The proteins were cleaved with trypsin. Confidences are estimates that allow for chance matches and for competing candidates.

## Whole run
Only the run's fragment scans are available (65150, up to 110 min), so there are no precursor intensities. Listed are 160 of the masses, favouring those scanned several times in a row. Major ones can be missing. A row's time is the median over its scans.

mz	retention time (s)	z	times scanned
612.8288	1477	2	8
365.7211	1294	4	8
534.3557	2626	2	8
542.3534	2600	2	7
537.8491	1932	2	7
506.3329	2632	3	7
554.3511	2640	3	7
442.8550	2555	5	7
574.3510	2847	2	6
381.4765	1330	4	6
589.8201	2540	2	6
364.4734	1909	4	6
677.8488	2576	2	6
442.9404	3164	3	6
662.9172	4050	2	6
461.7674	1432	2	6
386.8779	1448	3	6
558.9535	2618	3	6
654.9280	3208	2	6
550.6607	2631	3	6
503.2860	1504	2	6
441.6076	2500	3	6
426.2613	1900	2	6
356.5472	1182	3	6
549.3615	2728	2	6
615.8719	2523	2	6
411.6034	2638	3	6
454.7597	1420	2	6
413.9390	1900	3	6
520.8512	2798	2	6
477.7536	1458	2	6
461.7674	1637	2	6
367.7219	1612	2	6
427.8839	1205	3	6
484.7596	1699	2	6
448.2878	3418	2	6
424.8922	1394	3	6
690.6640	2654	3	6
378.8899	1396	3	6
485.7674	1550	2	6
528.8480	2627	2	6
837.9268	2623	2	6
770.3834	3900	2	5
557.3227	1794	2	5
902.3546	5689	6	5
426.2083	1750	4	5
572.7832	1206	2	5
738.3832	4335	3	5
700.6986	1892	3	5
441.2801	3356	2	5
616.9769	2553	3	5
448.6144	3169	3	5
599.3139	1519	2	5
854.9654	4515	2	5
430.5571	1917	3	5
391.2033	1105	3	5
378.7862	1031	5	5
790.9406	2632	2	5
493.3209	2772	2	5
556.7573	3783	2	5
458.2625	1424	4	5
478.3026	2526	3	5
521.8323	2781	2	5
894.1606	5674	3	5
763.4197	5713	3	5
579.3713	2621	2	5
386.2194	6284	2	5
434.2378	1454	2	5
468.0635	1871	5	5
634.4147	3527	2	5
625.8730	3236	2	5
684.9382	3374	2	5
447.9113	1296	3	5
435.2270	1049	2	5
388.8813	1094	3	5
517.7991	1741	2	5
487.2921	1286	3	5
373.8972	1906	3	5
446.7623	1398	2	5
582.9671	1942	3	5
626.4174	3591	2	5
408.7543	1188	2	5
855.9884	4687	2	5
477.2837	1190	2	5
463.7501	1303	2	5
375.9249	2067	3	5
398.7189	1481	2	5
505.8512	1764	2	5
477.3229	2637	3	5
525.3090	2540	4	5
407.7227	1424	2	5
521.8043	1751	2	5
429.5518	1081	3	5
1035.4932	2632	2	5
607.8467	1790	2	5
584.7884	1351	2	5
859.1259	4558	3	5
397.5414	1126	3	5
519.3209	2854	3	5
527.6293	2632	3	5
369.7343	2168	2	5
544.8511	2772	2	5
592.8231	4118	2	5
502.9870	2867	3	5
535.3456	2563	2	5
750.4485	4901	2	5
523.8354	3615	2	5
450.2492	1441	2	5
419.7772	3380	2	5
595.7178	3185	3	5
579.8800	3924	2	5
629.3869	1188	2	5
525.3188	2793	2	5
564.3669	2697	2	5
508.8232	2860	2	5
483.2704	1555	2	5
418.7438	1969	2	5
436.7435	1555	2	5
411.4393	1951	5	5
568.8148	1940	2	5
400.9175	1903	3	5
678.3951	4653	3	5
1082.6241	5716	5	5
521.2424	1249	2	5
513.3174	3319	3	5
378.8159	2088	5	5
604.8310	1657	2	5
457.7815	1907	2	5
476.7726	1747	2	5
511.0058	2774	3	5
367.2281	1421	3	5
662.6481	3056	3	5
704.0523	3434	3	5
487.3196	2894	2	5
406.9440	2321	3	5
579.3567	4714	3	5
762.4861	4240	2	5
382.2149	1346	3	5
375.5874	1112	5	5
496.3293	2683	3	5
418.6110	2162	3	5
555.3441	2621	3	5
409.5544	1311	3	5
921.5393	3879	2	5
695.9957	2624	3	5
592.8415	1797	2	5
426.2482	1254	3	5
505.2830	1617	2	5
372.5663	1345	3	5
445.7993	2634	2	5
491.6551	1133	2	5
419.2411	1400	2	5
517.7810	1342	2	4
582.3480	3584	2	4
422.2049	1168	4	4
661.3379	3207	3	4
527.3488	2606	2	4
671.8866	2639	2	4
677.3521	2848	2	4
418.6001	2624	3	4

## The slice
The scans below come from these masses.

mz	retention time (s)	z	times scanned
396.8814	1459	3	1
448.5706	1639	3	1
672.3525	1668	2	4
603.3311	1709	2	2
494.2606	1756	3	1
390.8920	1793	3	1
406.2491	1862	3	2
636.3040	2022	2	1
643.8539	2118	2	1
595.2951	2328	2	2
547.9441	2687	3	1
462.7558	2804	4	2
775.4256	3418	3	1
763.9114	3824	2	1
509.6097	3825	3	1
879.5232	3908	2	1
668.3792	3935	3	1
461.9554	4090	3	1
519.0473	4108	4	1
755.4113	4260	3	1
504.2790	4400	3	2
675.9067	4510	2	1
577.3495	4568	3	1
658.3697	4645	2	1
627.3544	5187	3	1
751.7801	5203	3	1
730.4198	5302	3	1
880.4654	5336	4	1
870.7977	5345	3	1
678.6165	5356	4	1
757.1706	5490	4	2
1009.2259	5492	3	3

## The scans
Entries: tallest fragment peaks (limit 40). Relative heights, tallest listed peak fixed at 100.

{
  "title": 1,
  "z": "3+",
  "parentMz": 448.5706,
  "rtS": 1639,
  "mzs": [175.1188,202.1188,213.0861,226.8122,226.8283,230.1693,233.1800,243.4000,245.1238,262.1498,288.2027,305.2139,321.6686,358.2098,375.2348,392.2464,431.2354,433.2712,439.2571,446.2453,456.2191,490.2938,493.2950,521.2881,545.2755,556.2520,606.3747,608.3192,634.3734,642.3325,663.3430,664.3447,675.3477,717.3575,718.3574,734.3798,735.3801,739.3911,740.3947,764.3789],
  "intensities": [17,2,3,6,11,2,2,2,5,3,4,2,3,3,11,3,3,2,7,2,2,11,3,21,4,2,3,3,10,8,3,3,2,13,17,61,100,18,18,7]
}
Proposed peptide: [TMTpro]-AGGPDPNANAR - 90%
Annotation: 175.12 (y1), 305.21 (tag ion), 321.67 (y6^2+), 431.24 (y4), 433.27 (b2), 456.22 (y9^2+), 490.29 (b3), 545.28 (y5), 642.33 (y6)

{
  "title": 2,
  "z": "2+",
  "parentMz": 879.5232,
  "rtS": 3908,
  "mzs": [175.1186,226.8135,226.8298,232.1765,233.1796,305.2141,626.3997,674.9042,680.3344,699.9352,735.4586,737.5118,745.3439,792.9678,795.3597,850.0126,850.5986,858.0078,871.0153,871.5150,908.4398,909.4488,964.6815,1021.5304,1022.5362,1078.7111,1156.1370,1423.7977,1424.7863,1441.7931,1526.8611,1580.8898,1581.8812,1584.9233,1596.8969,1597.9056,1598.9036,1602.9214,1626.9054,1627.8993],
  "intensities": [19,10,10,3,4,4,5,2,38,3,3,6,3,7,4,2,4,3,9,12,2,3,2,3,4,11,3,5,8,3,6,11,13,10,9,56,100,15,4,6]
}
Proposed peptide: [TMTpro]-K[TMTpro]LIDATFADR - 99%
Annotation: 175.12 (y1), 305.21 (tag ion), 680.33 (y6), 737.51 (b1), 795.36 (y7), 850.60 (b2), 871.02 (parent-NH3^2+), 871.52 (parent-NH3^2+ isotope), 908.44 (y8), 1021.53 (y9), 1078.71 (b4)

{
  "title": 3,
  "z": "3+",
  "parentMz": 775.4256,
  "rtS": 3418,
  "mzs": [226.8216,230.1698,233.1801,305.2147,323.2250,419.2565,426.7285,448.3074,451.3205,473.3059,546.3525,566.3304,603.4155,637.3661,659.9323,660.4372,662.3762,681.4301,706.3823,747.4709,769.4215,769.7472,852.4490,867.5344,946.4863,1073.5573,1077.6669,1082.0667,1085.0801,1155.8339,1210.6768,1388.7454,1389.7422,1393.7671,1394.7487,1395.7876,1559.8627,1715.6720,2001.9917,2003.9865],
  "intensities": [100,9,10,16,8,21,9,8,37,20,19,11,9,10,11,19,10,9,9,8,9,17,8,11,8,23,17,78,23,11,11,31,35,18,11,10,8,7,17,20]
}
Proposed peptide: [TMTpro]-NFAQSYVQQSPYRK[TMTpro] - 99%
Annotation: 305.21 (tag ion), 419.26 (b1), 451.32 (y1), 566.33 (b2), 637.37 (b3), 769.42 (parent-H2O^3+), 769.75 (parent-NH3^3+), 852.45 (b5), 867.53 (y4), 1210.68 (y7), 1559.86 (y10)

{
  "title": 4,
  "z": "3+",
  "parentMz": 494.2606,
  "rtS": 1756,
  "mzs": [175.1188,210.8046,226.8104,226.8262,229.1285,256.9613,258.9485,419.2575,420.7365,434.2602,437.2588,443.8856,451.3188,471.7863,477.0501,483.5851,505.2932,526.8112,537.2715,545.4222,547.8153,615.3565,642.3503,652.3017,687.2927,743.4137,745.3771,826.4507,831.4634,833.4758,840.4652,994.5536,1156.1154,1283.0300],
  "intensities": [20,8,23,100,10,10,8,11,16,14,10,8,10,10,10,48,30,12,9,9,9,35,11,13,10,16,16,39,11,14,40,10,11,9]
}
Proposed peptide: unknown

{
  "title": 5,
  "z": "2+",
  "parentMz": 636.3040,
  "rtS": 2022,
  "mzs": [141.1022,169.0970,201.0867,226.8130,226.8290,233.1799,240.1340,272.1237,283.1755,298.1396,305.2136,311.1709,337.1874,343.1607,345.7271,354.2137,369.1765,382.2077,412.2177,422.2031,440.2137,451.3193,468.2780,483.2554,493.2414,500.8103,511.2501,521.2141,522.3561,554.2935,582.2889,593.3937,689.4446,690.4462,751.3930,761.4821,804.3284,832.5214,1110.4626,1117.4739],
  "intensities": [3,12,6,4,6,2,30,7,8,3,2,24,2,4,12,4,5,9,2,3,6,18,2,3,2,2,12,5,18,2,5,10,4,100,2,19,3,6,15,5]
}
Proposed peptide: [TMTpro]-YGPEGC[Carbamidomethyl]ER - 90%
Annotation: 305.21 (tag ion), 468.28 (b1), 521.21 (y4), 751.39 (b4), 804.33 (y7)

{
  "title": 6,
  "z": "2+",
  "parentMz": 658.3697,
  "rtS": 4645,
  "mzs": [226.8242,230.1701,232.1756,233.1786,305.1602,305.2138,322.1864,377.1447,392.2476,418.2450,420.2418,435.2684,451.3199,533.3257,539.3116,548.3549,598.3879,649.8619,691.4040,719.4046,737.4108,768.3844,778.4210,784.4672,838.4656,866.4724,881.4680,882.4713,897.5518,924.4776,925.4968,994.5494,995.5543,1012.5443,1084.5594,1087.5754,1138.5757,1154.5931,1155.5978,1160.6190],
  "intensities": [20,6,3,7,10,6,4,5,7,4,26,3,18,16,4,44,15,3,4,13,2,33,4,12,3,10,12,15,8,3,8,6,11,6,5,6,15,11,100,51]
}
Proposed peptide: [TMTpro]-SFGGDILFR - 99%
Annotation: 305.16 (y2-NH3), 305.21 (tag ion), 322.19 (y2), 377.14 (int. FGGD), 392.25 (b1), 418.25 (y3-NH3), 435.27 (y3), 539.31 (b2), 548.35 (y4), 649.86 (parent-NH3^2+), 768.38 (b5), 881.47 (b6), 924.48 (y8), 994.55 (b7)

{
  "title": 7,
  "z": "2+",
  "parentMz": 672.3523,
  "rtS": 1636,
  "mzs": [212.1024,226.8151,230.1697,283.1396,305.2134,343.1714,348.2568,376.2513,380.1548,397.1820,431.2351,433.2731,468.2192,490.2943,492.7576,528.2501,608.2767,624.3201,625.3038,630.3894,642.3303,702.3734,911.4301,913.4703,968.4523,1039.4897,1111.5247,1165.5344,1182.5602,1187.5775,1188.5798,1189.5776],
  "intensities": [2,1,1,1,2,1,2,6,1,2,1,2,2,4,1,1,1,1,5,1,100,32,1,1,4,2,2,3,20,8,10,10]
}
Same neutral mass as scan 1, in a different charge state and at about the same time. Recurring here: that scan's b2, b3, y4 and y6.
Proposed peptide: [TMTpro]-AGGPDPNANAR - 99%
Annotation: 212.10 (int. PN), 283.14 (int. PNA), 305.21 (tag ion), 343.17 (y3-NH3), 348.26 (a1), 376.25 (b1), 397.18 (int. PNAN), 431.24 (y4), 433.27 (b2), 468.22 (int. PNANA), 490.29 (b3), 528.25 (y5-NH3), 625.30 (y6-NH3), 642.33 (y6), 702.37 (b5), 911.43 (y9), 913.47 (b7), 968.45 (y10)

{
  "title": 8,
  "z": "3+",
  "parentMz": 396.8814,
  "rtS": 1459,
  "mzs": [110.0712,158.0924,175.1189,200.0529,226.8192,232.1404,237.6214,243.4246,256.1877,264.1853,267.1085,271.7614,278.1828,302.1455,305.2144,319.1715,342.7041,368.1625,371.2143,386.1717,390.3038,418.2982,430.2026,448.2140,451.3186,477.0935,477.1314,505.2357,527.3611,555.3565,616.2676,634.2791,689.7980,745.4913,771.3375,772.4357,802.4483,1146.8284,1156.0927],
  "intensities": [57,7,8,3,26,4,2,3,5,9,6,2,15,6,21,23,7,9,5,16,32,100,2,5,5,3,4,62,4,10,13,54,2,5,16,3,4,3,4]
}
Proposed peptide: [TMTpro]-IHEGESGR - 99%
Annotation: 110.07 (imm. H), 158.09 (y1-NH3), 175.12 (y1), 232.14 (y2), 267.11 (int. HE), 278.18 (b2^2+), 302.15 (y3-NH3), 305.21 (tag ion), 319.17 (y3), 342.70 (b3^2+), 371.21 (b4^2+), 386.17 (y7^2+), 390.30 (a1), 418.30 (b1), 430.20 (y4-H2O), 448.21 (y4), 505.24 (y5), 527.36 (a2), 555.36 (b2), 616.27 (y6-H2O), 634.28 (y6), 771.34 (y7)

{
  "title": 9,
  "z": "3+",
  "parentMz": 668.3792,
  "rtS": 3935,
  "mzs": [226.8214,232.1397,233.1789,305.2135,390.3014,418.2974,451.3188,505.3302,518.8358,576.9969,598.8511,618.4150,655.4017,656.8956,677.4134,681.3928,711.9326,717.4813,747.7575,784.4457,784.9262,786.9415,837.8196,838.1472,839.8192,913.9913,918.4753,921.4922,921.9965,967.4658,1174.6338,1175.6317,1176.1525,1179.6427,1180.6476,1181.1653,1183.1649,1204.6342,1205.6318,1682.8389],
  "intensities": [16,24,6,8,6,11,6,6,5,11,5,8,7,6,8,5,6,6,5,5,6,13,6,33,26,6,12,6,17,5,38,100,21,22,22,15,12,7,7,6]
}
Proposed peptide: [TMTpro]-LK[TMTpro]ADC[Carbamidomethyl]LLYAN[Deamidated]GR - 85%
Annotation: 232.14 (y2), 305.21 (tag ion), 390.30 (a1), 418.30 (b1), 518.84 (b4^2+), 598.85 (b5^2+), 711.93 (b7^2+), 967.47 (y8)

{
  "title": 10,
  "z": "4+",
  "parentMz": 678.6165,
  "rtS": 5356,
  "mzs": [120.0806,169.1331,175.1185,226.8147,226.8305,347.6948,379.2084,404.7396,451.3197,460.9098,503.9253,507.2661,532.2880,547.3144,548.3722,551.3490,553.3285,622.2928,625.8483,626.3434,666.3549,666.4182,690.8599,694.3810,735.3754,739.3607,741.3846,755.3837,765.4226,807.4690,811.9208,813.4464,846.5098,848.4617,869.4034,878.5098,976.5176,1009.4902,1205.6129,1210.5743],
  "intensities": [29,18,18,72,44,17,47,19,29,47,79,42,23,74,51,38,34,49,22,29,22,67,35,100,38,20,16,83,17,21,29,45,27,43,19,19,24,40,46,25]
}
Proposed peptide: [TMTpro]-FVPHELSHEEILQLIDNFAR - 99%
Annotation: 120.08 (imm. F), 175.12 (y1), 460.91 (b9^3+), 503.93 (b10^3+), 507.27 (y4), 551.35 (b2), 622.29 (y5), 626.34 (b8^2+), 690.86 (b9^2+), 735.38 (y6), 755.38 (b10^2+), 811.92 (b11^2+), 848.46 (y7), 976.52 (y8)

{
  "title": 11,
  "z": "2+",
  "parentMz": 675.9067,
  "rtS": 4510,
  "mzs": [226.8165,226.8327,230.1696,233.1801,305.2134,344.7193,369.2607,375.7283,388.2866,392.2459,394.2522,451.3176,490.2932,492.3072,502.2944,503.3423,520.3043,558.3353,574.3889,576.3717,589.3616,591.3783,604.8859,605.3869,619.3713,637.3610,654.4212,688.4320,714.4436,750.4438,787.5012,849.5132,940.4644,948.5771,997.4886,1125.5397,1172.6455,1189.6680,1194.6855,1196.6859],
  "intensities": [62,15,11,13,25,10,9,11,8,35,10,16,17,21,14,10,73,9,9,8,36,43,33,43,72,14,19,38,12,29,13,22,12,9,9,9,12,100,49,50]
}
Proposed peptide: [TMTpro]-GFGALVVVER - 90%
Annotation: 305.21 (tag ion), 502.29 (y4), 637.36 (b4), 714.44 (y6), 750.44 (b5), 849.51 (b6), 948.58 (b7)

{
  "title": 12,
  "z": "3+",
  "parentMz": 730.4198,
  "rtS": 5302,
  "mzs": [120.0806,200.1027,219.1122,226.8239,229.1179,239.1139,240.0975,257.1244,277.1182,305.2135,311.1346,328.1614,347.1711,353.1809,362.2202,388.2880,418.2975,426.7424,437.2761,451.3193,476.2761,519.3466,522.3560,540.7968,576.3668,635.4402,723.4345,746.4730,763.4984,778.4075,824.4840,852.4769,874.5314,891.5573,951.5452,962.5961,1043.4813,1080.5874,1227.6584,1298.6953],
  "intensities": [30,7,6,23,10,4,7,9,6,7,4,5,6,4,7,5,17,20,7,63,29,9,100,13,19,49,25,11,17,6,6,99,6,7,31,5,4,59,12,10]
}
Proposed peptide: [TMTpro]-LTGFEVEFAQQLAK[TMTpro] - 99%
Annotation: 120.08 (imm. F), 200.10 (int. AQ), 219.11 (int. FA), 229.12 (int. EV), 257.12 (int. QQ), 277.12 (int. FE), 305.21 (tag ion), 328.16 (int. AQQ), 347.17 (int. FAQ), 418.30 (b1), 451.32 (y1), 519.35 (b2), 522.36 (y2), 576.37 (b3), 635.44 (y3), 723.43 (b4), 746.47 (y4-NH3), 763.50 (y4), 824.48 (a5), 852.48 (b5), 874.53 (y5-NH3), 891.56 (y5), 951.55 (b6), 962.60 (y6), 1080.59 (b7), 1227.66 (b8), 1298.70 (b9)

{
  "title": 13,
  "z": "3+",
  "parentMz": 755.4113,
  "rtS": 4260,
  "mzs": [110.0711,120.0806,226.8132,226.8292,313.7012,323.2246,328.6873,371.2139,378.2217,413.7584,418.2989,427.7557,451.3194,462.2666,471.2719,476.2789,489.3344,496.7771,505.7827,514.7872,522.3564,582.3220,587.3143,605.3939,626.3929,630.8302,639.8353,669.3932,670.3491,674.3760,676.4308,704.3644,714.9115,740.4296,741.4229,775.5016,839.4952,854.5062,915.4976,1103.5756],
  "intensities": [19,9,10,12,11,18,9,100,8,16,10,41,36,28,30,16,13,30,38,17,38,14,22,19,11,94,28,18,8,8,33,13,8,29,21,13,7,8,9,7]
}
Proposed peptide: [TMTpro]-IAHDISSYSFVAM[Oxidation]AK[TMTpro] - 99%
Annotation: 110.07 (imm. H), 120.08 (imm. F), 313.70 (b3^2+), 371.21 (b4^2+), 418.30 (b1), 427.76 (b5^2+), 451.32 (y1), 462.27 (b6-H2O^2+), 471.27 (b6^2+), 489.33 (b2), 505.78 (b7-H2O^2+), 514.79 (b7^2+), 522.36 (y2), 587.31 (b8-H2O^2+), 605.39 (y3-CH4SO), 626.39 (b3), 630.83 (b9-H2O^2+), 639.84 (b9^2+), 669.39 (y3), 676.43 (y4-CH4SO), 704.36 (b10-H2O^2+), 740.43 (y4), 741.42 (b4), 775.50 (y5-CH4SO), 839.50 (y5), 854.51 (b5)

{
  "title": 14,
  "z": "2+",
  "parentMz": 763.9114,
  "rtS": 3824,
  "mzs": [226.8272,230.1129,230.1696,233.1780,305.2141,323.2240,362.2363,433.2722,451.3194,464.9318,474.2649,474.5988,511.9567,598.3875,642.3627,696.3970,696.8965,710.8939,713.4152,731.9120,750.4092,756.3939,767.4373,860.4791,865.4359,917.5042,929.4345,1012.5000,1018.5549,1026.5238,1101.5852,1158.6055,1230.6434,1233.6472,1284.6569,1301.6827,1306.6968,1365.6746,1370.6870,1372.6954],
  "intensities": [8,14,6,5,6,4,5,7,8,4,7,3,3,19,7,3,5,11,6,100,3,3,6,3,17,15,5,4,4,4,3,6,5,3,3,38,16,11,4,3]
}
Proposed peptide: [TMTpro]-GM[Oxidation]TGFDFK[TMTpro] - 99%
Annotation: 305.21 (tag ion), 362.24 (b1), 451.32 (y1), 598.39 (y2), 713.42 (y3), 731.91 (parent-CH4SO^2+), 750.41 (b5-CH4SO), 860.48 (y4), 865.44 (b6-CH4SO), 917.50 (y5), 929.43 (b6), 1012.50 (b7-CH4SO), 1018.55 (y6), 1101.59 (y7-CH4SO)

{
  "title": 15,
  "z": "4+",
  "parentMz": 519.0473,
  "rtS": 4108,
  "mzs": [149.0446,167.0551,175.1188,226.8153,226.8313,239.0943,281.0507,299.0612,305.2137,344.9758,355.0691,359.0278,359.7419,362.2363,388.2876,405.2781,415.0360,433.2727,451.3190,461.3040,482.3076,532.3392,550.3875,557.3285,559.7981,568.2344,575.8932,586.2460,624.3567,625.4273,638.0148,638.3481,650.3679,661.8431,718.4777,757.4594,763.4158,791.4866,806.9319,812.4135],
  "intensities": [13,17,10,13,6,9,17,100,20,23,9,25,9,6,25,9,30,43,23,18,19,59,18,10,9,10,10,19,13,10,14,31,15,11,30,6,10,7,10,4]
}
Proposed peptide: [TMTpro]-RSPEWSAFGIRPPLR - 90%
Annotation: 175.12 (y1), 305.21 (tag ion), 482.31 (y4), 557.33 (y10^2+), 559.80 (b7^2+), 650.37 (y11^2+), 661.84 (b9^2+), 763.42 (y13^2+), 791.49 (y7-NH3), 806.93 (y14^2+)

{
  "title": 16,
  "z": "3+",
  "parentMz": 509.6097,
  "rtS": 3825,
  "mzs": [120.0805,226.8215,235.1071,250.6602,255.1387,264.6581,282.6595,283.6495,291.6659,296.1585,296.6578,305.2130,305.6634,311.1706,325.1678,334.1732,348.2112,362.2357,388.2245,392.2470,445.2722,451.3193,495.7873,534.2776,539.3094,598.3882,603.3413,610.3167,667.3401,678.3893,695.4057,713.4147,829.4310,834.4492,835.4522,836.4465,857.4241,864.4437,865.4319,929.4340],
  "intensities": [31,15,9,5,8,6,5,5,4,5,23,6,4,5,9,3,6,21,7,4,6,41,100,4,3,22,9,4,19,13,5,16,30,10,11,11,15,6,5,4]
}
Same neutral mass as scan 14, in a different charge state and at about the same time. Recurring here: that scan's b1, b6, y1, y2 and y3.
Proposed peptide: [TMTpro]-GM[Oxidation]TGFDFK[TMTpro] - 99%
Annotation: 120.08 (imm. F), 305.21 (tag ion), 362.24 (b1), 445.27 (b2-CH4SO), 451.32 (y1), 598.39 (y2), 603.34 (b4-CH4SO), 610.32 (b3), 667.34 (b4), 695.41 (y3-H2O), 713.41 (y3), 865.43 (b6-CH4SO), 929.43 (b6)

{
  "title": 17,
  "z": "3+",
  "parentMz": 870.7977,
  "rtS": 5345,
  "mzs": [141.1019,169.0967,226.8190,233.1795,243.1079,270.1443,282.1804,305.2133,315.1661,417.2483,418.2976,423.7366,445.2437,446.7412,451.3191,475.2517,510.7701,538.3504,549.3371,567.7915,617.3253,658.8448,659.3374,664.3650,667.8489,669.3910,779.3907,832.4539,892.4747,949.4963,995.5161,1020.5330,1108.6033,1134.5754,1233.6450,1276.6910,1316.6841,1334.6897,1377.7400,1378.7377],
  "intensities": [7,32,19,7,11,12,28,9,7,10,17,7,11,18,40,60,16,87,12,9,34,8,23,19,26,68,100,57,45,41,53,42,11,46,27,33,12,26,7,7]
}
Proposed peptide: [TMTpro]-LMDDLGANVTPAIYYMSK[TMTpro] - 99%
Annotation: 141.10 (int. PA-CO), 169.10 (int. PA), 243.11 (int. GAN), 270.14 (int. TPA), 282.18 (int. PAI), 305.21 (tag ion), 315.17 (int. NVT), 418.30 (b1), 445.24 (int. PAIY), 451.32 (y1), 538.35 (y2), 549.34 (b2), 664.37 (b3), 669.39 (y3), 779.39 (b4), 832.45 (y4), 892.47 (b5), 949.50 (b6), 995.52 (y5), 1020.53 (b7), 1108.60 (y6), 1134.58 (b8), 1233.65 (b9), 1276.69 (y8), 1316.68 (b10-H2O), 1334.69 (b10), 1377.74 (y9), 1378.74 (y9 isotope)

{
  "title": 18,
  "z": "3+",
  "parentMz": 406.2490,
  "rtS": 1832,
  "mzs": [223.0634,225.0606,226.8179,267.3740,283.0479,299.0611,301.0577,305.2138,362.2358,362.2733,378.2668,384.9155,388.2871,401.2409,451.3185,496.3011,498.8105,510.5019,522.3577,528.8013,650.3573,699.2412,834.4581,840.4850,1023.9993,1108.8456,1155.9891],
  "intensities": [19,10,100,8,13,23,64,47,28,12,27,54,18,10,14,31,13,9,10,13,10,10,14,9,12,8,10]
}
Proposed peptide: unknown

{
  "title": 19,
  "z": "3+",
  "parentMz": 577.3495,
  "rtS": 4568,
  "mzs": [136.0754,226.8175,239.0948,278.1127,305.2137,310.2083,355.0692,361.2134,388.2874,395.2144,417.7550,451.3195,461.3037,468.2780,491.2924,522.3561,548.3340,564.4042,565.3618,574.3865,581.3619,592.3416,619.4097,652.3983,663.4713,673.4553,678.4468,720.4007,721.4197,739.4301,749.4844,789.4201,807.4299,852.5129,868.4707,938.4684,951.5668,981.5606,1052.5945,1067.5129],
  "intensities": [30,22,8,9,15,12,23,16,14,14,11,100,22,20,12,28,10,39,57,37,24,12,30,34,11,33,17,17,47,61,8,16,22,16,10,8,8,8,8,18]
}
Proposed peptide: [TMTpro]-YIASIEALNK[TMTpro] - 99%
Annotation: 136.08 (imm. Y), 305.21 (tag ion), 451.32 (y1), 468.28 (b1), 548.33 (y2-NH3), 565.36 (y2), 581.36 (b2), 652.40 (b3), 678.45 (y3), 721.42 (b4-H2O), 739.43 (b4), 749.48 (y4), 852.51 (b5), 981.56 (b6), 1052.59 (b7)
Likely interfering peptide: [TMTpro]-WTQSMEVLK[TMTpro] (3+, m/z 577.33): 564.40 (y2), 592.34 (b2), 663.47 (y3), 720.40 (b3), 807.43 (b4), 938.47 (b5), 1067.51 (b6)

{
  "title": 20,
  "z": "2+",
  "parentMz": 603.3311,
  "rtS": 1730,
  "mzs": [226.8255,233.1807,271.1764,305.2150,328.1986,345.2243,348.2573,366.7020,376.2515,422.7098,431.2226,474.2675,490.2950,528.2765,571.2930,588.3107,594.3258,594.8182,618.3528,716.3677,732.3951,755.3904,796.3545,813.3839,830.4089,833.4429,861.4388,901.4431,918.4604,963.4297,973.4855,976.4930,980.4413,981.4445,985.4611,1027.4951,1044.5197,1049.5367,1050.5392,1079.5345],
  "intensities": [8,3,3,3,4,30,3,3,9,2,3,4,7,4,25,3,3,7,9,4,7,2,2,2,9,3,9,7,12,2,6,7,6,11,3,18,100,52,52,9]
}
Proposed peptide: [TMTpro]-ANQNEGLR - 99%
Annotation: 271.18 (y2-NH3), 305.22 (tag ion), 328.20 (y3-NH3), 345.22 (y3), 348.26 (a1), 376.25 (b1), 474.27 (y4), 490.30 (b2), 588.31 (y5), 594.33 (parent-H2O^2+), 594.82 (parent-NH3^2+), 618.35 (b3), 716.37 (y6), 732.40 (b4), 813.38 (y7-NH3), 830.41 (y7), 833.44 (a5), 861.44 (b5), 918.46 (b6)

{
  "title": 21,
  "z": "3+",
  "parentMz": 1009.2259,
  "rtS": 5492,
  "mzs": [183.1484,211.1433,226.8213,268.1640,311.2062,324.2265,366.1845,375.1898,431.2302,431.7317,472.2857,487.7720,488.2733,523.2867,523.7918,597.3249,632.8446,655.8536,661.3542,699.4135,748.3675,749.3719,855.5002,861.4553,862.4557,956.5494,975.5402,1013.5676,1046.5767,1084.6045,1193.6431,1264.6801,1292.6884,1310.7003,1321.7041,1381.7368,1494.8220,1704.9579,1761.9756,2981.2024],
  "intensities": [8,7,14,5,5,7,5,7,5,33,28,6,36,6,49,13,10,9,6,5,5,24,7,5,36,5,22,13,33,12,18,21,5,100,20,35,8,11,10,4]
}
Proposed peptide: [TMTpro]-GGNSELLAFAGPLLAPEAGTGVNIPLSR - 99%
Annotation: 183.15 (int. PL-CO), 211.14 (int. PL), 268.16 (int. GPL), 324.23 (int. PLL), 472.29 (y4), 655.85 (y13^2+), 699.41 (y6), 749.37 (b5), 855.50 (y8), 862.46 (b6), 956.55 (y9), 975.54 (b7), 1013.57 (y10), 1046.58 (b8), 1084.60 (y11), 1193.64 (b9), 1264.68 (b10), 1292.69 (y13-H2O), 1310.70 (y13), 1321.70 (b11), 1381.74 (y14), 1494.82 (y15), 1704.96 (y17), 1761.98 (y18)

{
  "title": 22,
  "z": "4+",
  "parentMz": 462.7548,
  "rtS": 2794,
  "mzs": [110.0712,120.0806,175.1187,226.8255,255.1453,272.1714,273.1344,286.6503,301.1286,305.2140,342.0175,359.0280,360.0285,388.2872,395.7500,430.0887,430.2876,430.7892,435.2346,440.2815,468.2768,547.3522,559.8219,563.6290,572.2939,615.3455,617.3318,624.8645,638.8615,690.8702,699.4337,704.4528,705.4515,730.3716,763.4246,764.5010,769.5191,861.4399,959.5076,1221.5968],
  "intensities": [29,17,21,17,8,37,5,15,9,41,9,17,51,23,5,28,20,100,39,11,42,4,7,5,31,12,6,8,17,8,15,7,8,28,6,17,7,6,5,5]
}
Proposed peptide: [TMTpro]-YFDNK[TMTpro]HYPR - 99%
Annotation: 110.07 (imm. H), 120.08 (imm. F), 175.12 (y1), 255.15 (y2-NH3), 272.17 (y2), 273.13 (int. HY-CO), 286.65 (y4^2+), 301.13 (int. HY), 305.21 (tag ion), 435.23 (y3), 440.28 (a1), 468.28 (b1), 547.35 (int. NK[TMTpro]), 559.82 (y6^2+), 572.29 (y4), 615.35 (b2), 617.33 (y7^2+), 638.86 (b5^2+), 690.87 (y8^2+), 730.37 (b3)

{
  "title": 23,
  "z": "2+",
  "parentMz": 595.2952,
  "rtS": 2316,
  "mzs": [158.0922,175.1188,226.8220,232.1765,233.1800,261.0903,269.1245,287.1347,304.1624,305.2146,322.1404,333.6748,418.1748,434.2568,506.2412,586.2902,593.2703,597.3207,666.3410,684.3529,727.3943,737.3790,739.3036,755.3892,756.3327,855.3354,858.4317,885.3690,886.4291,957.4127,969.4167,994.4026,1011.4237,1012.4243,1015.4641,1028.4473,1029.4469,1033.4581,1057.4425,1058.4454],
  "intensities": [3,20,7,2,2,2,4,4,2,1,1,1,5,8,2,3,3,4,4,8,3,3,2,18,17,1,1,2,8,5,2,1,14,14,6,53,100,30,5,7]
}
Proposed peptide: [TMTpro]-EYSAMER - 99%
Annotation: 158.09 (y1-NH3), 175.12 (y1), 287.13 (y2-NH3), 304.16 (y2), 305.21 (tag ion), 322.14 (int. YSA), 418.17 (y3-NH3), 434.26 (b1), 506.24 (y4), 586.29 (parent-H2O^2+), 593.27 (y5), 597.32 (b2), 666.34 (b3-H2O), 684.35 (b3), 727.39 (a4), 737.38 (b4-H2O), 739.30 (y6-NH3), 755.39 (b4), 756.33 (y6), 858.43 (a5), 886.43 (b5), 1015.46 (b6)

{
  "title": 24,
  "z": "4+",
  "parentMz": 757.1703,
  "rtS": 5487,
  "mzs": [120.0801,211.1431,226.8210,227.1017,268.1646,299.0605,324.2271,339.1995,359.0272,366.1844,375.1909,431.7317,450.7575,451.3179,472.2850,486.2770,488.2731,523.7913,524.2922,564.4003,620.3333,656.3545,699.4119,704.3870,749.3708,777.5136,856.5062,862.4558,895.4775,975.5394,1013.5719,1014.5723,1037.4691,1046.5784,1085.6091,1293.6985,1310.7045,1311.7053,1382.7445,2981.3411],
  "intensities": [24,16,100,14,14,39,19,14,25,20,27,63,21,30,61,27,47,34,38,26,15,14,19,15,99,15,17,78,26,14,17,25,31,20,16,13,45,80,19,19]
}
The same neutral mass as scan 21, at another charge and at about the same time. Shared peaks include scan 21's b5, b6, b7, b8, y4, y6, y10 and y13.
Proposed peptide: [TMTpro]-GGNSELLAFAGPLLAPEAGTGVNIPLSR - 90%
Annotation: 120.08 (imm. F), 268.16 (int. GPL), 324.23 (int. PLL), 339.20 (int. AGPL), 472.29 (y4), 620.33 (b4), 699.41 (y6), 749.37 (b5), 862.46 (b6), 975.54 (b7), 1013.57 (y10), 1046.58 (b8), 1310.70 (y13)

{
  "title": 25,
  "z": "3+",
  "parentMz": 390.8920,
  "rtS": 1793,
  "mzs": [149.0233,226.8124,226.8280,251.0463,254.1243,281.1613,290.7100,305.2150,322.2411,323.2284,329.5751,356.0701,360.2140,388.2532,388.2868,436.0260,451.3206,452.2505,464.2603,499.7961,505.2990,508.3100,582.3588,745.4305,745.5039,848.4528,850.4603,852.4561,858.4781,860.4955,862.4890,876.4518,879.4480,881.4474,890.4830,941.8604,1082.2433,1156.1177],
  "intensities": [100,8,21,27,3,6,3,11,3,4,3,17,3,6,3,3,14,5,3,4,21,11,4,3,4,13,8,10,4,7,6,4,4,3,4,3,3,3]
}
Proposed peptide: no peptide assigned

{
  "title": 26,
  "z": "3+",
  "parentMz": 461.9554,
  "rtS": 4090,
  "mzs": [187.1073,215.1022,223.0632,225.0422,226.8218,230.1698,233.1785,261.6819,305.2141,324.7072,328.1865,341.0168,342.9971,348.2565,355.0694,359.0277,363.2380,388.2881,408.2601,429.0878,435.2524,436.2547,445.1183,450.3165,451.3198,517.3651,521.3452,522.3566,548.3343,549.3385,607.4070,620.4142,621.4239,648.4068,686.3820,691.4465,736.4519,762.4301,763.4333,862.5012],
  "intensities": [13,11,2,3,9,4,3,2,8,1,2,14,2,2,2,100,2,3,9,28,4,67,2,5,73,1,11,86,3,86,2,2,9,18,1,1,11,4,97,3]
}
Proposed peptide: [TMTpro]-MIVDVAK[TMTpro] - 50%; else [TMTpro]-MLVDVAK[TMTpro] - 50%
I/L variants: identical fragment masses.
Annotation under the best match: 187.11 (int. VD-CO), 215.10 (int. VD), 261.68 (y2^2+), 305.21 (tag ion), 328.19 (int. IVD), 408.26 (a1), 436.25 (b1), 451.32 (y1), 521.35 (a2), 522.36 (y2), 549.34 (b2), 620.41 (a3), 621.42 (y3), 648.41 (b3), 736.45 (y4), 763.43 (b4), 862.50 (b5)

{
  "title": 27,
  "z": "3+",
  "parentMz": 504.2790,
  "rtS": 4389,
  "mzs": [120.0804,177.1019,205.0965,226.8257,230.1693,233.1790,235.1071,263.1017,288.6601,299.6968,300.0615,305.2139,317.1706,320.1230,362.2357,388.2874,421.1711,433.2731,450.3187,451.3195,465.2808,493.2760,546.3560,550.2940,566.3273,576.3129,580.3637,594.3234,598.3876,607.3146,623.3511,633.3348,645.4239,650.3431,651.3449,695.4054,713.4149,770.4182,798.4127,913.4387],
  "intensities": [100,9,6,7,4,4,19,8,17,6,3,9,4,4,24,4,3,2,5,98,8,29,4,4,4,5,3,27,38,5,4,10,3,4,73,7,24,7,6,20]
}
Relative to scan 16, the neutral mass is about 15.99 Da lighter. The peaks in common include that scan's b1, y1, y2 and y3. Shifted by that mass: that scan's b3 to 594.32, b4 to 651.34, b6 to 913.44.
Proposed peptide: [TMTpro]-GMTGFDFK[TMTpro] - 99%
Annotation: 120.08 (imm. F), 177.10 (int. GF-CO), 205.10 (int. GF), 235.11 (int. FD-CO), 263.10 (int. FD), 299.70 (y2^2+), 305.21 (tag ion), 320.12 (int. GFD), 362.24 (b1), 421.17 (int. TGFD), 451.32 (y1), 465.28 (a2), 493.28 (b2), 566.33 (a3), 576.31 (b3-H2O), 594.32 (b3), 598.39 (y2), 623.35 (a4), 633.33 (b4-H2O), 651.34 (b4), 695.41 (y3-H2O), 713.41 (y3), 770.42 (a5), 798.41 (b5), 913.44 (b6)

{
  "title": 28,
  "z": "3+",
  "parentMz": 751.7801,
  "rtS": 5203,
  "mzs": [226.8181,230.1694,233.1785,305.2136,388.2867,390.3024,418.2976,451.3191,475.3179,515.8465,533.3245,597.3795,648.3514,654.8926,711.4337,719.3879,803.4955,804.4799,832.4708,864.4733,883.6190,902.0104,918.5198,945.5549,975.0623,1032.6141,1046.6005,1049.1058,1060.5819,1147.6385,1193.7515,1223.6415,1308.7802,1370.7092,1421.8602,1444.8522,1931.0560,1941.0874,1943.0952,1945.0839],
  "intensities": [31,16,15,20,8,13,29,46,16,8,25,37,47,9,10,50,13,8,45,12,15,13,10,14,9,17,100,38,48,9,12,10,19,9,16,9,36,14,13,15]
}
Proposed peptide: [TMTpro]-LDDAIIDYFK[TMTpro]K[TMTpro] - 99%
Annotation: 305.21 (tag ion), 390.30 (a1), 418.30 (b1), 451.32 (y1), 515.85 (y3^2+), 533.32 (b2), 597.38 (y4^2+), 648.35 (b3), 654.89 (y5^2+), 711.43 (y6^2+), 719.39 (b4), 803.50 (y8^2+), 804.48 (a5), 832.47 (b5), 883.62 (y2), 902.01 (b10^2+), 918.52 (y10^2+), 945.55 (b6), 1060.58 (b7), 1193.75 (y4), 1223.64 (b8), 1308.78 (y5), 1370.71 (b9), 1421.86 (y6)

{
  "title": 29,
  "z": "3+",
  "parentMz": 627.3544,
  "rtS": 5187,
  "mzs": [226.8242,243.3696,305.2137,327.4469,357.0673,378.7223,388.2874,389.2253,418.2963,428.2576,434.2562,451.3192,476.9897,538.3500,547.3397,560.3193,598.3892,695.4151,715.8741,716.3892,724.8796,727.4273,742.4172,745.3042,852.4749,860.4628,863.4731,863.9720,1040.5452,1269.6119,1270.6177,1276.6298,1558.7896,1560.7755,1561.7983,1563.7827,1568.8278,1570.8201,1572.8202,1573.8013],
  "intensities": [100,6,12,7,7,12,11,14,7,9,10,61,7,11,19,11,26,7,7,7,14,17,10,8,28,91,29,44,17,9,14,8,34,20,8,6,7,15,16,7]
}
Proposed peptide: [TMTpro]-EIFTGMGIEFK[TMTpro] - 99%
Annotation: 305.21 (tag ion), 434.26 (b1), 451.32 (y1), 547.34 (b2), 598.39 (y2), 727.43 (y3), 852.47 (b5), 1040.55 (b7)

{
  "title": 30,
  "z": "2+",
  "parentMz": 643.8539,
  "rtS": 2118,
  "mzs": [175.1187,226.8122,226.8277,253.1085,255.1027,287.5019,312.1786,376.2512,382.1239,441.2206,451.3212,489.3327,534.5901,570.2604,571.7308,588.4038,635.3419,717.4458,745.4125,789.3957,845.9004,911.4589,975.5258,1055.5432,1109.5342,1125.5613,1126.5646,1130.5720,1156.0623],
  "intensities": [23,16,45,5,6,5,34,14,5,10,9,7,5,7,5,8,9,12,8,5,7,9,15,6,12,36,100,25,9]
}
Proposed peptide: [TMTpro]-AIVEEEHR - 99%
Annotation: 175.12 (y1), 312.18 (y2), 376.25 (b1), 441.22 (y3), 489.33 (b2), 570.26 (y4), 588.40 (b3), 635.34 (parent-NH3^2+), 717.45 (b4), 911.46 (y7), 975.53 (b6)

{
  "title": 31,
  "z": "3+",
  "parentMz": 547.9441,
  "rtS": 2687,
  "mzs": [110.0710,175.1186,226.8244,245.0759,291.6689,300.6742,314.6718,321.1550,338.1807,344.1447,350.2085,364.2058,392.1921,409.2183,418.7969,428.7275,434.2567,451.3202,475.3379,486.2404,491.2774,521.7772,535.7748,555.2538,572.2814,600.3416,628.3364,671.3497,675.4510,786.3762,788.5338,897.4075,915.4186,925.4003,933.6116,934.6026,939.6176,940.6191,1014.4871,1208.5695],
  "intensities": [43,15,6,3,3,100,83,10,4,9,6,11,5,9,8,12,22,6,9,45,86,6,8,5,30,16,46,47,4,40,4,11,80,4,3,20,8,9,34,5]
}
Proposed peptide: [TMTpro]-EGHVEDVYAYR - 99%
Annotation: 110.07 (imm. H), 175.12 (y1), 245.08 (int. ED), 314.67 (b3^2+), 321.16 (y2-NH3), 338.18 (y2), 344.14 (int. VED), 364.21 (b4^2+), 392.19 (y3-NH3), 409.22 (y3), 428.73 (b5^2+), 434.26 (b1), 486.24 (b6^2+), 491.28 (b2), 535.77 (b7^2+), 555.25 (y4-NH3), 572.28 (y4), 600.34 (a3), 628.34 (b3), 671.35 (y5), 786.38 (y6), 897.41 (y7-H2O), 915.42 (y7), 1014.49 (y8), 1208.57 (y10)

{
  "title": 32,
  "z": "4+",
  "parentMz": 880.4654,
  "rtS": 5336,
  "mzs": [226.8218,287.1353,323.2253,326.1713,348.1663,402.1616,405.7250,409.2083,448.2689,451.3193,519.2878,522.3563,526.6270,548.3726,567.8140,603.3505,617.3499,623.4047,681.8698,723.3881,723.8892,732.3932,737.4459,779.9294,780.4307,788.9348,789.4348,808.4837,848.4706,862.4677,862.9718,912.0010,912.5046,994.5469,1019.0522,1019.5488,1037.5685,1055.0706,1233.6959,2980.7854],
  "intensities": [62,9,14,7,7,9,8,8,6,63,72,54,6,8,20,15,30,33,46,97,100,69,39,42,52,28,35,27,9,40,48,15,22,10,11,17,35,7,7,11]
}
Proposed peptide: [TMTpro]-Q[Ammonia-loss]VHASINPVETLFVVDAMTGQDAANTAK[TMTpro] - 55%; else [TMTpro]-QVHASIN[Ammonia-loss]PVETLFVVDAMTGQDAANTAK[TMTpro] - 15%
The doubt is over which residue is modified.
Annotation under the best match: 287.14 (int. TGQ), 326.17 (int. PVE), 402.16 (int. TGQD), 405.73 (b5^2+), 451.32 (y1), 519.29 (b7^2+), 522.36 (y2), 567.81 (b8^2+), 617.35 (b9^2+), 623.40 (y3), 681.87 (b10^2+), 723.39 (b11-H2O^2+), 723.89 (b11-H2O^2+ isotope), 732.39 (b11^2+), 737.45 (y4), 779.93 (b12-H2O^2+), 780.43 (b12-H2O^2+ isotope), 788.93 (b12^2+), 789.43 (b12^2+ isotope), 808.48 (y5), 862.47 (b13^2+), 862.97 (b13^2+ isotope), 912.00 (b14^2+), 912.50 (b14^2+ isotope), 994.55 (y7), 1019.05 (b16^2+), 1019.55 (b7-H2O), 1037.57 (b7), 1233.70 (b9)

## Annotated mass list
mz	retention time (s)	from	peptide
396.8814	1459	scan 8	[TMTpro]-IHEGESGR
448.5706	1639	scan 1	[TMTpro]-AGGPDPNANAR
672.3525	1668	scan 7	[TMTpro]-AGGPDPNANAR
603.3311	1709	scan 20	[TMTpro]-ANQNEGLR
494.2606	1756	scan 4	unknown
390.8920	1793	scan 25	unknown
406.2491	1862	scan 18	unknown
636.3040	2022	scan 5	[TMTpro]-YGPEGC[Carbamidomethyl]ER
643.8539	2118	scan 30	[TMTpro]-AIVEEEHR
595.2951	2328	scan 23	[TMTpro]-EYSAMER
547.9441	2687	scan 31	[TMTpro]-EGHVEDVYAYR
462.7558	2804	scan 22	[TMTpro]-YFDNK[TMTpro]HYPR
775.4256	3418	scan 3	[TMTpro]-NFAQSYVQQSPYRK[TMTpro]
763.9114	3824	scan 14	[TMTpro]-GM[Oxidation]TGFDFK[TMTpro]
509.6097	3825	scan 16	[TMTpro]-GM[Oxidation]TGFDFK[TMTpro]
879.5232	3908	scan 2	[TMTpro]-K[TMTpro]LIDATFADR
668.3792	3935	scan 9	[TMTpro]-LK[TMTpro]ADC[Carbamidomethyl]LLYAN[Deamidated]GR
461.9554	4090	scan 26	[TMTpro]-MIVDVAK[TMTpro] (I or L uncertain)
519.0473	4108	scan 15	[TMTpro]-RSPEWSAFGIRPPLR
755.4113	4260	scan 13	[TMTpro]-IAHDISSYSFVAM[Oxidation]AK[TMTpro]
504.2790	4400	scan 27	[TMTpro]-GMTGFDFK[TMTpro]
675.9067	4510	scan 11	[TMTpro]-GFGALVVVER
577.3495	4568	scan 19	[TMTpro]-YIASIEALNK[TMTpro]
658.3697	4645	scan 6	[TMTpro]-SFGGDILFR
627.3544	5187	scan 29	[TMTpro]-EIFTGMGIEFK[TMTpro]
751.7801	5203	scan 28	[TMTpro]-LDDAIIDYFK[TMTpro]K[TMTpro]
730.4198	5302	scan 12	[TMTpro]-LTGFEVEFAQQLAK[TMTpro]
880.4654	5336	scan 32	[TMTpro]-Q[Ammonia-loss]VHASINPVETLFVVDAMTGQDAANTAK[TMTpro] (uncertain)
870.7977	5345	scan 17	[TMTpro]-LMDDLGANVTPAIYYMSK[TMTpro]
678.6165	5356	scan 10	[TMTpro]-FVPHELSHEEILQLIDNFAR
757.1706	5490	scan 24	[TMTpro]-GGNSELLAFAGPLLAPEAGTGVNIPLSR
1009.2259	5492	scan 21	[TMTpro]-GGNSELLAFAGPLLAPEAGTGVNIPLSR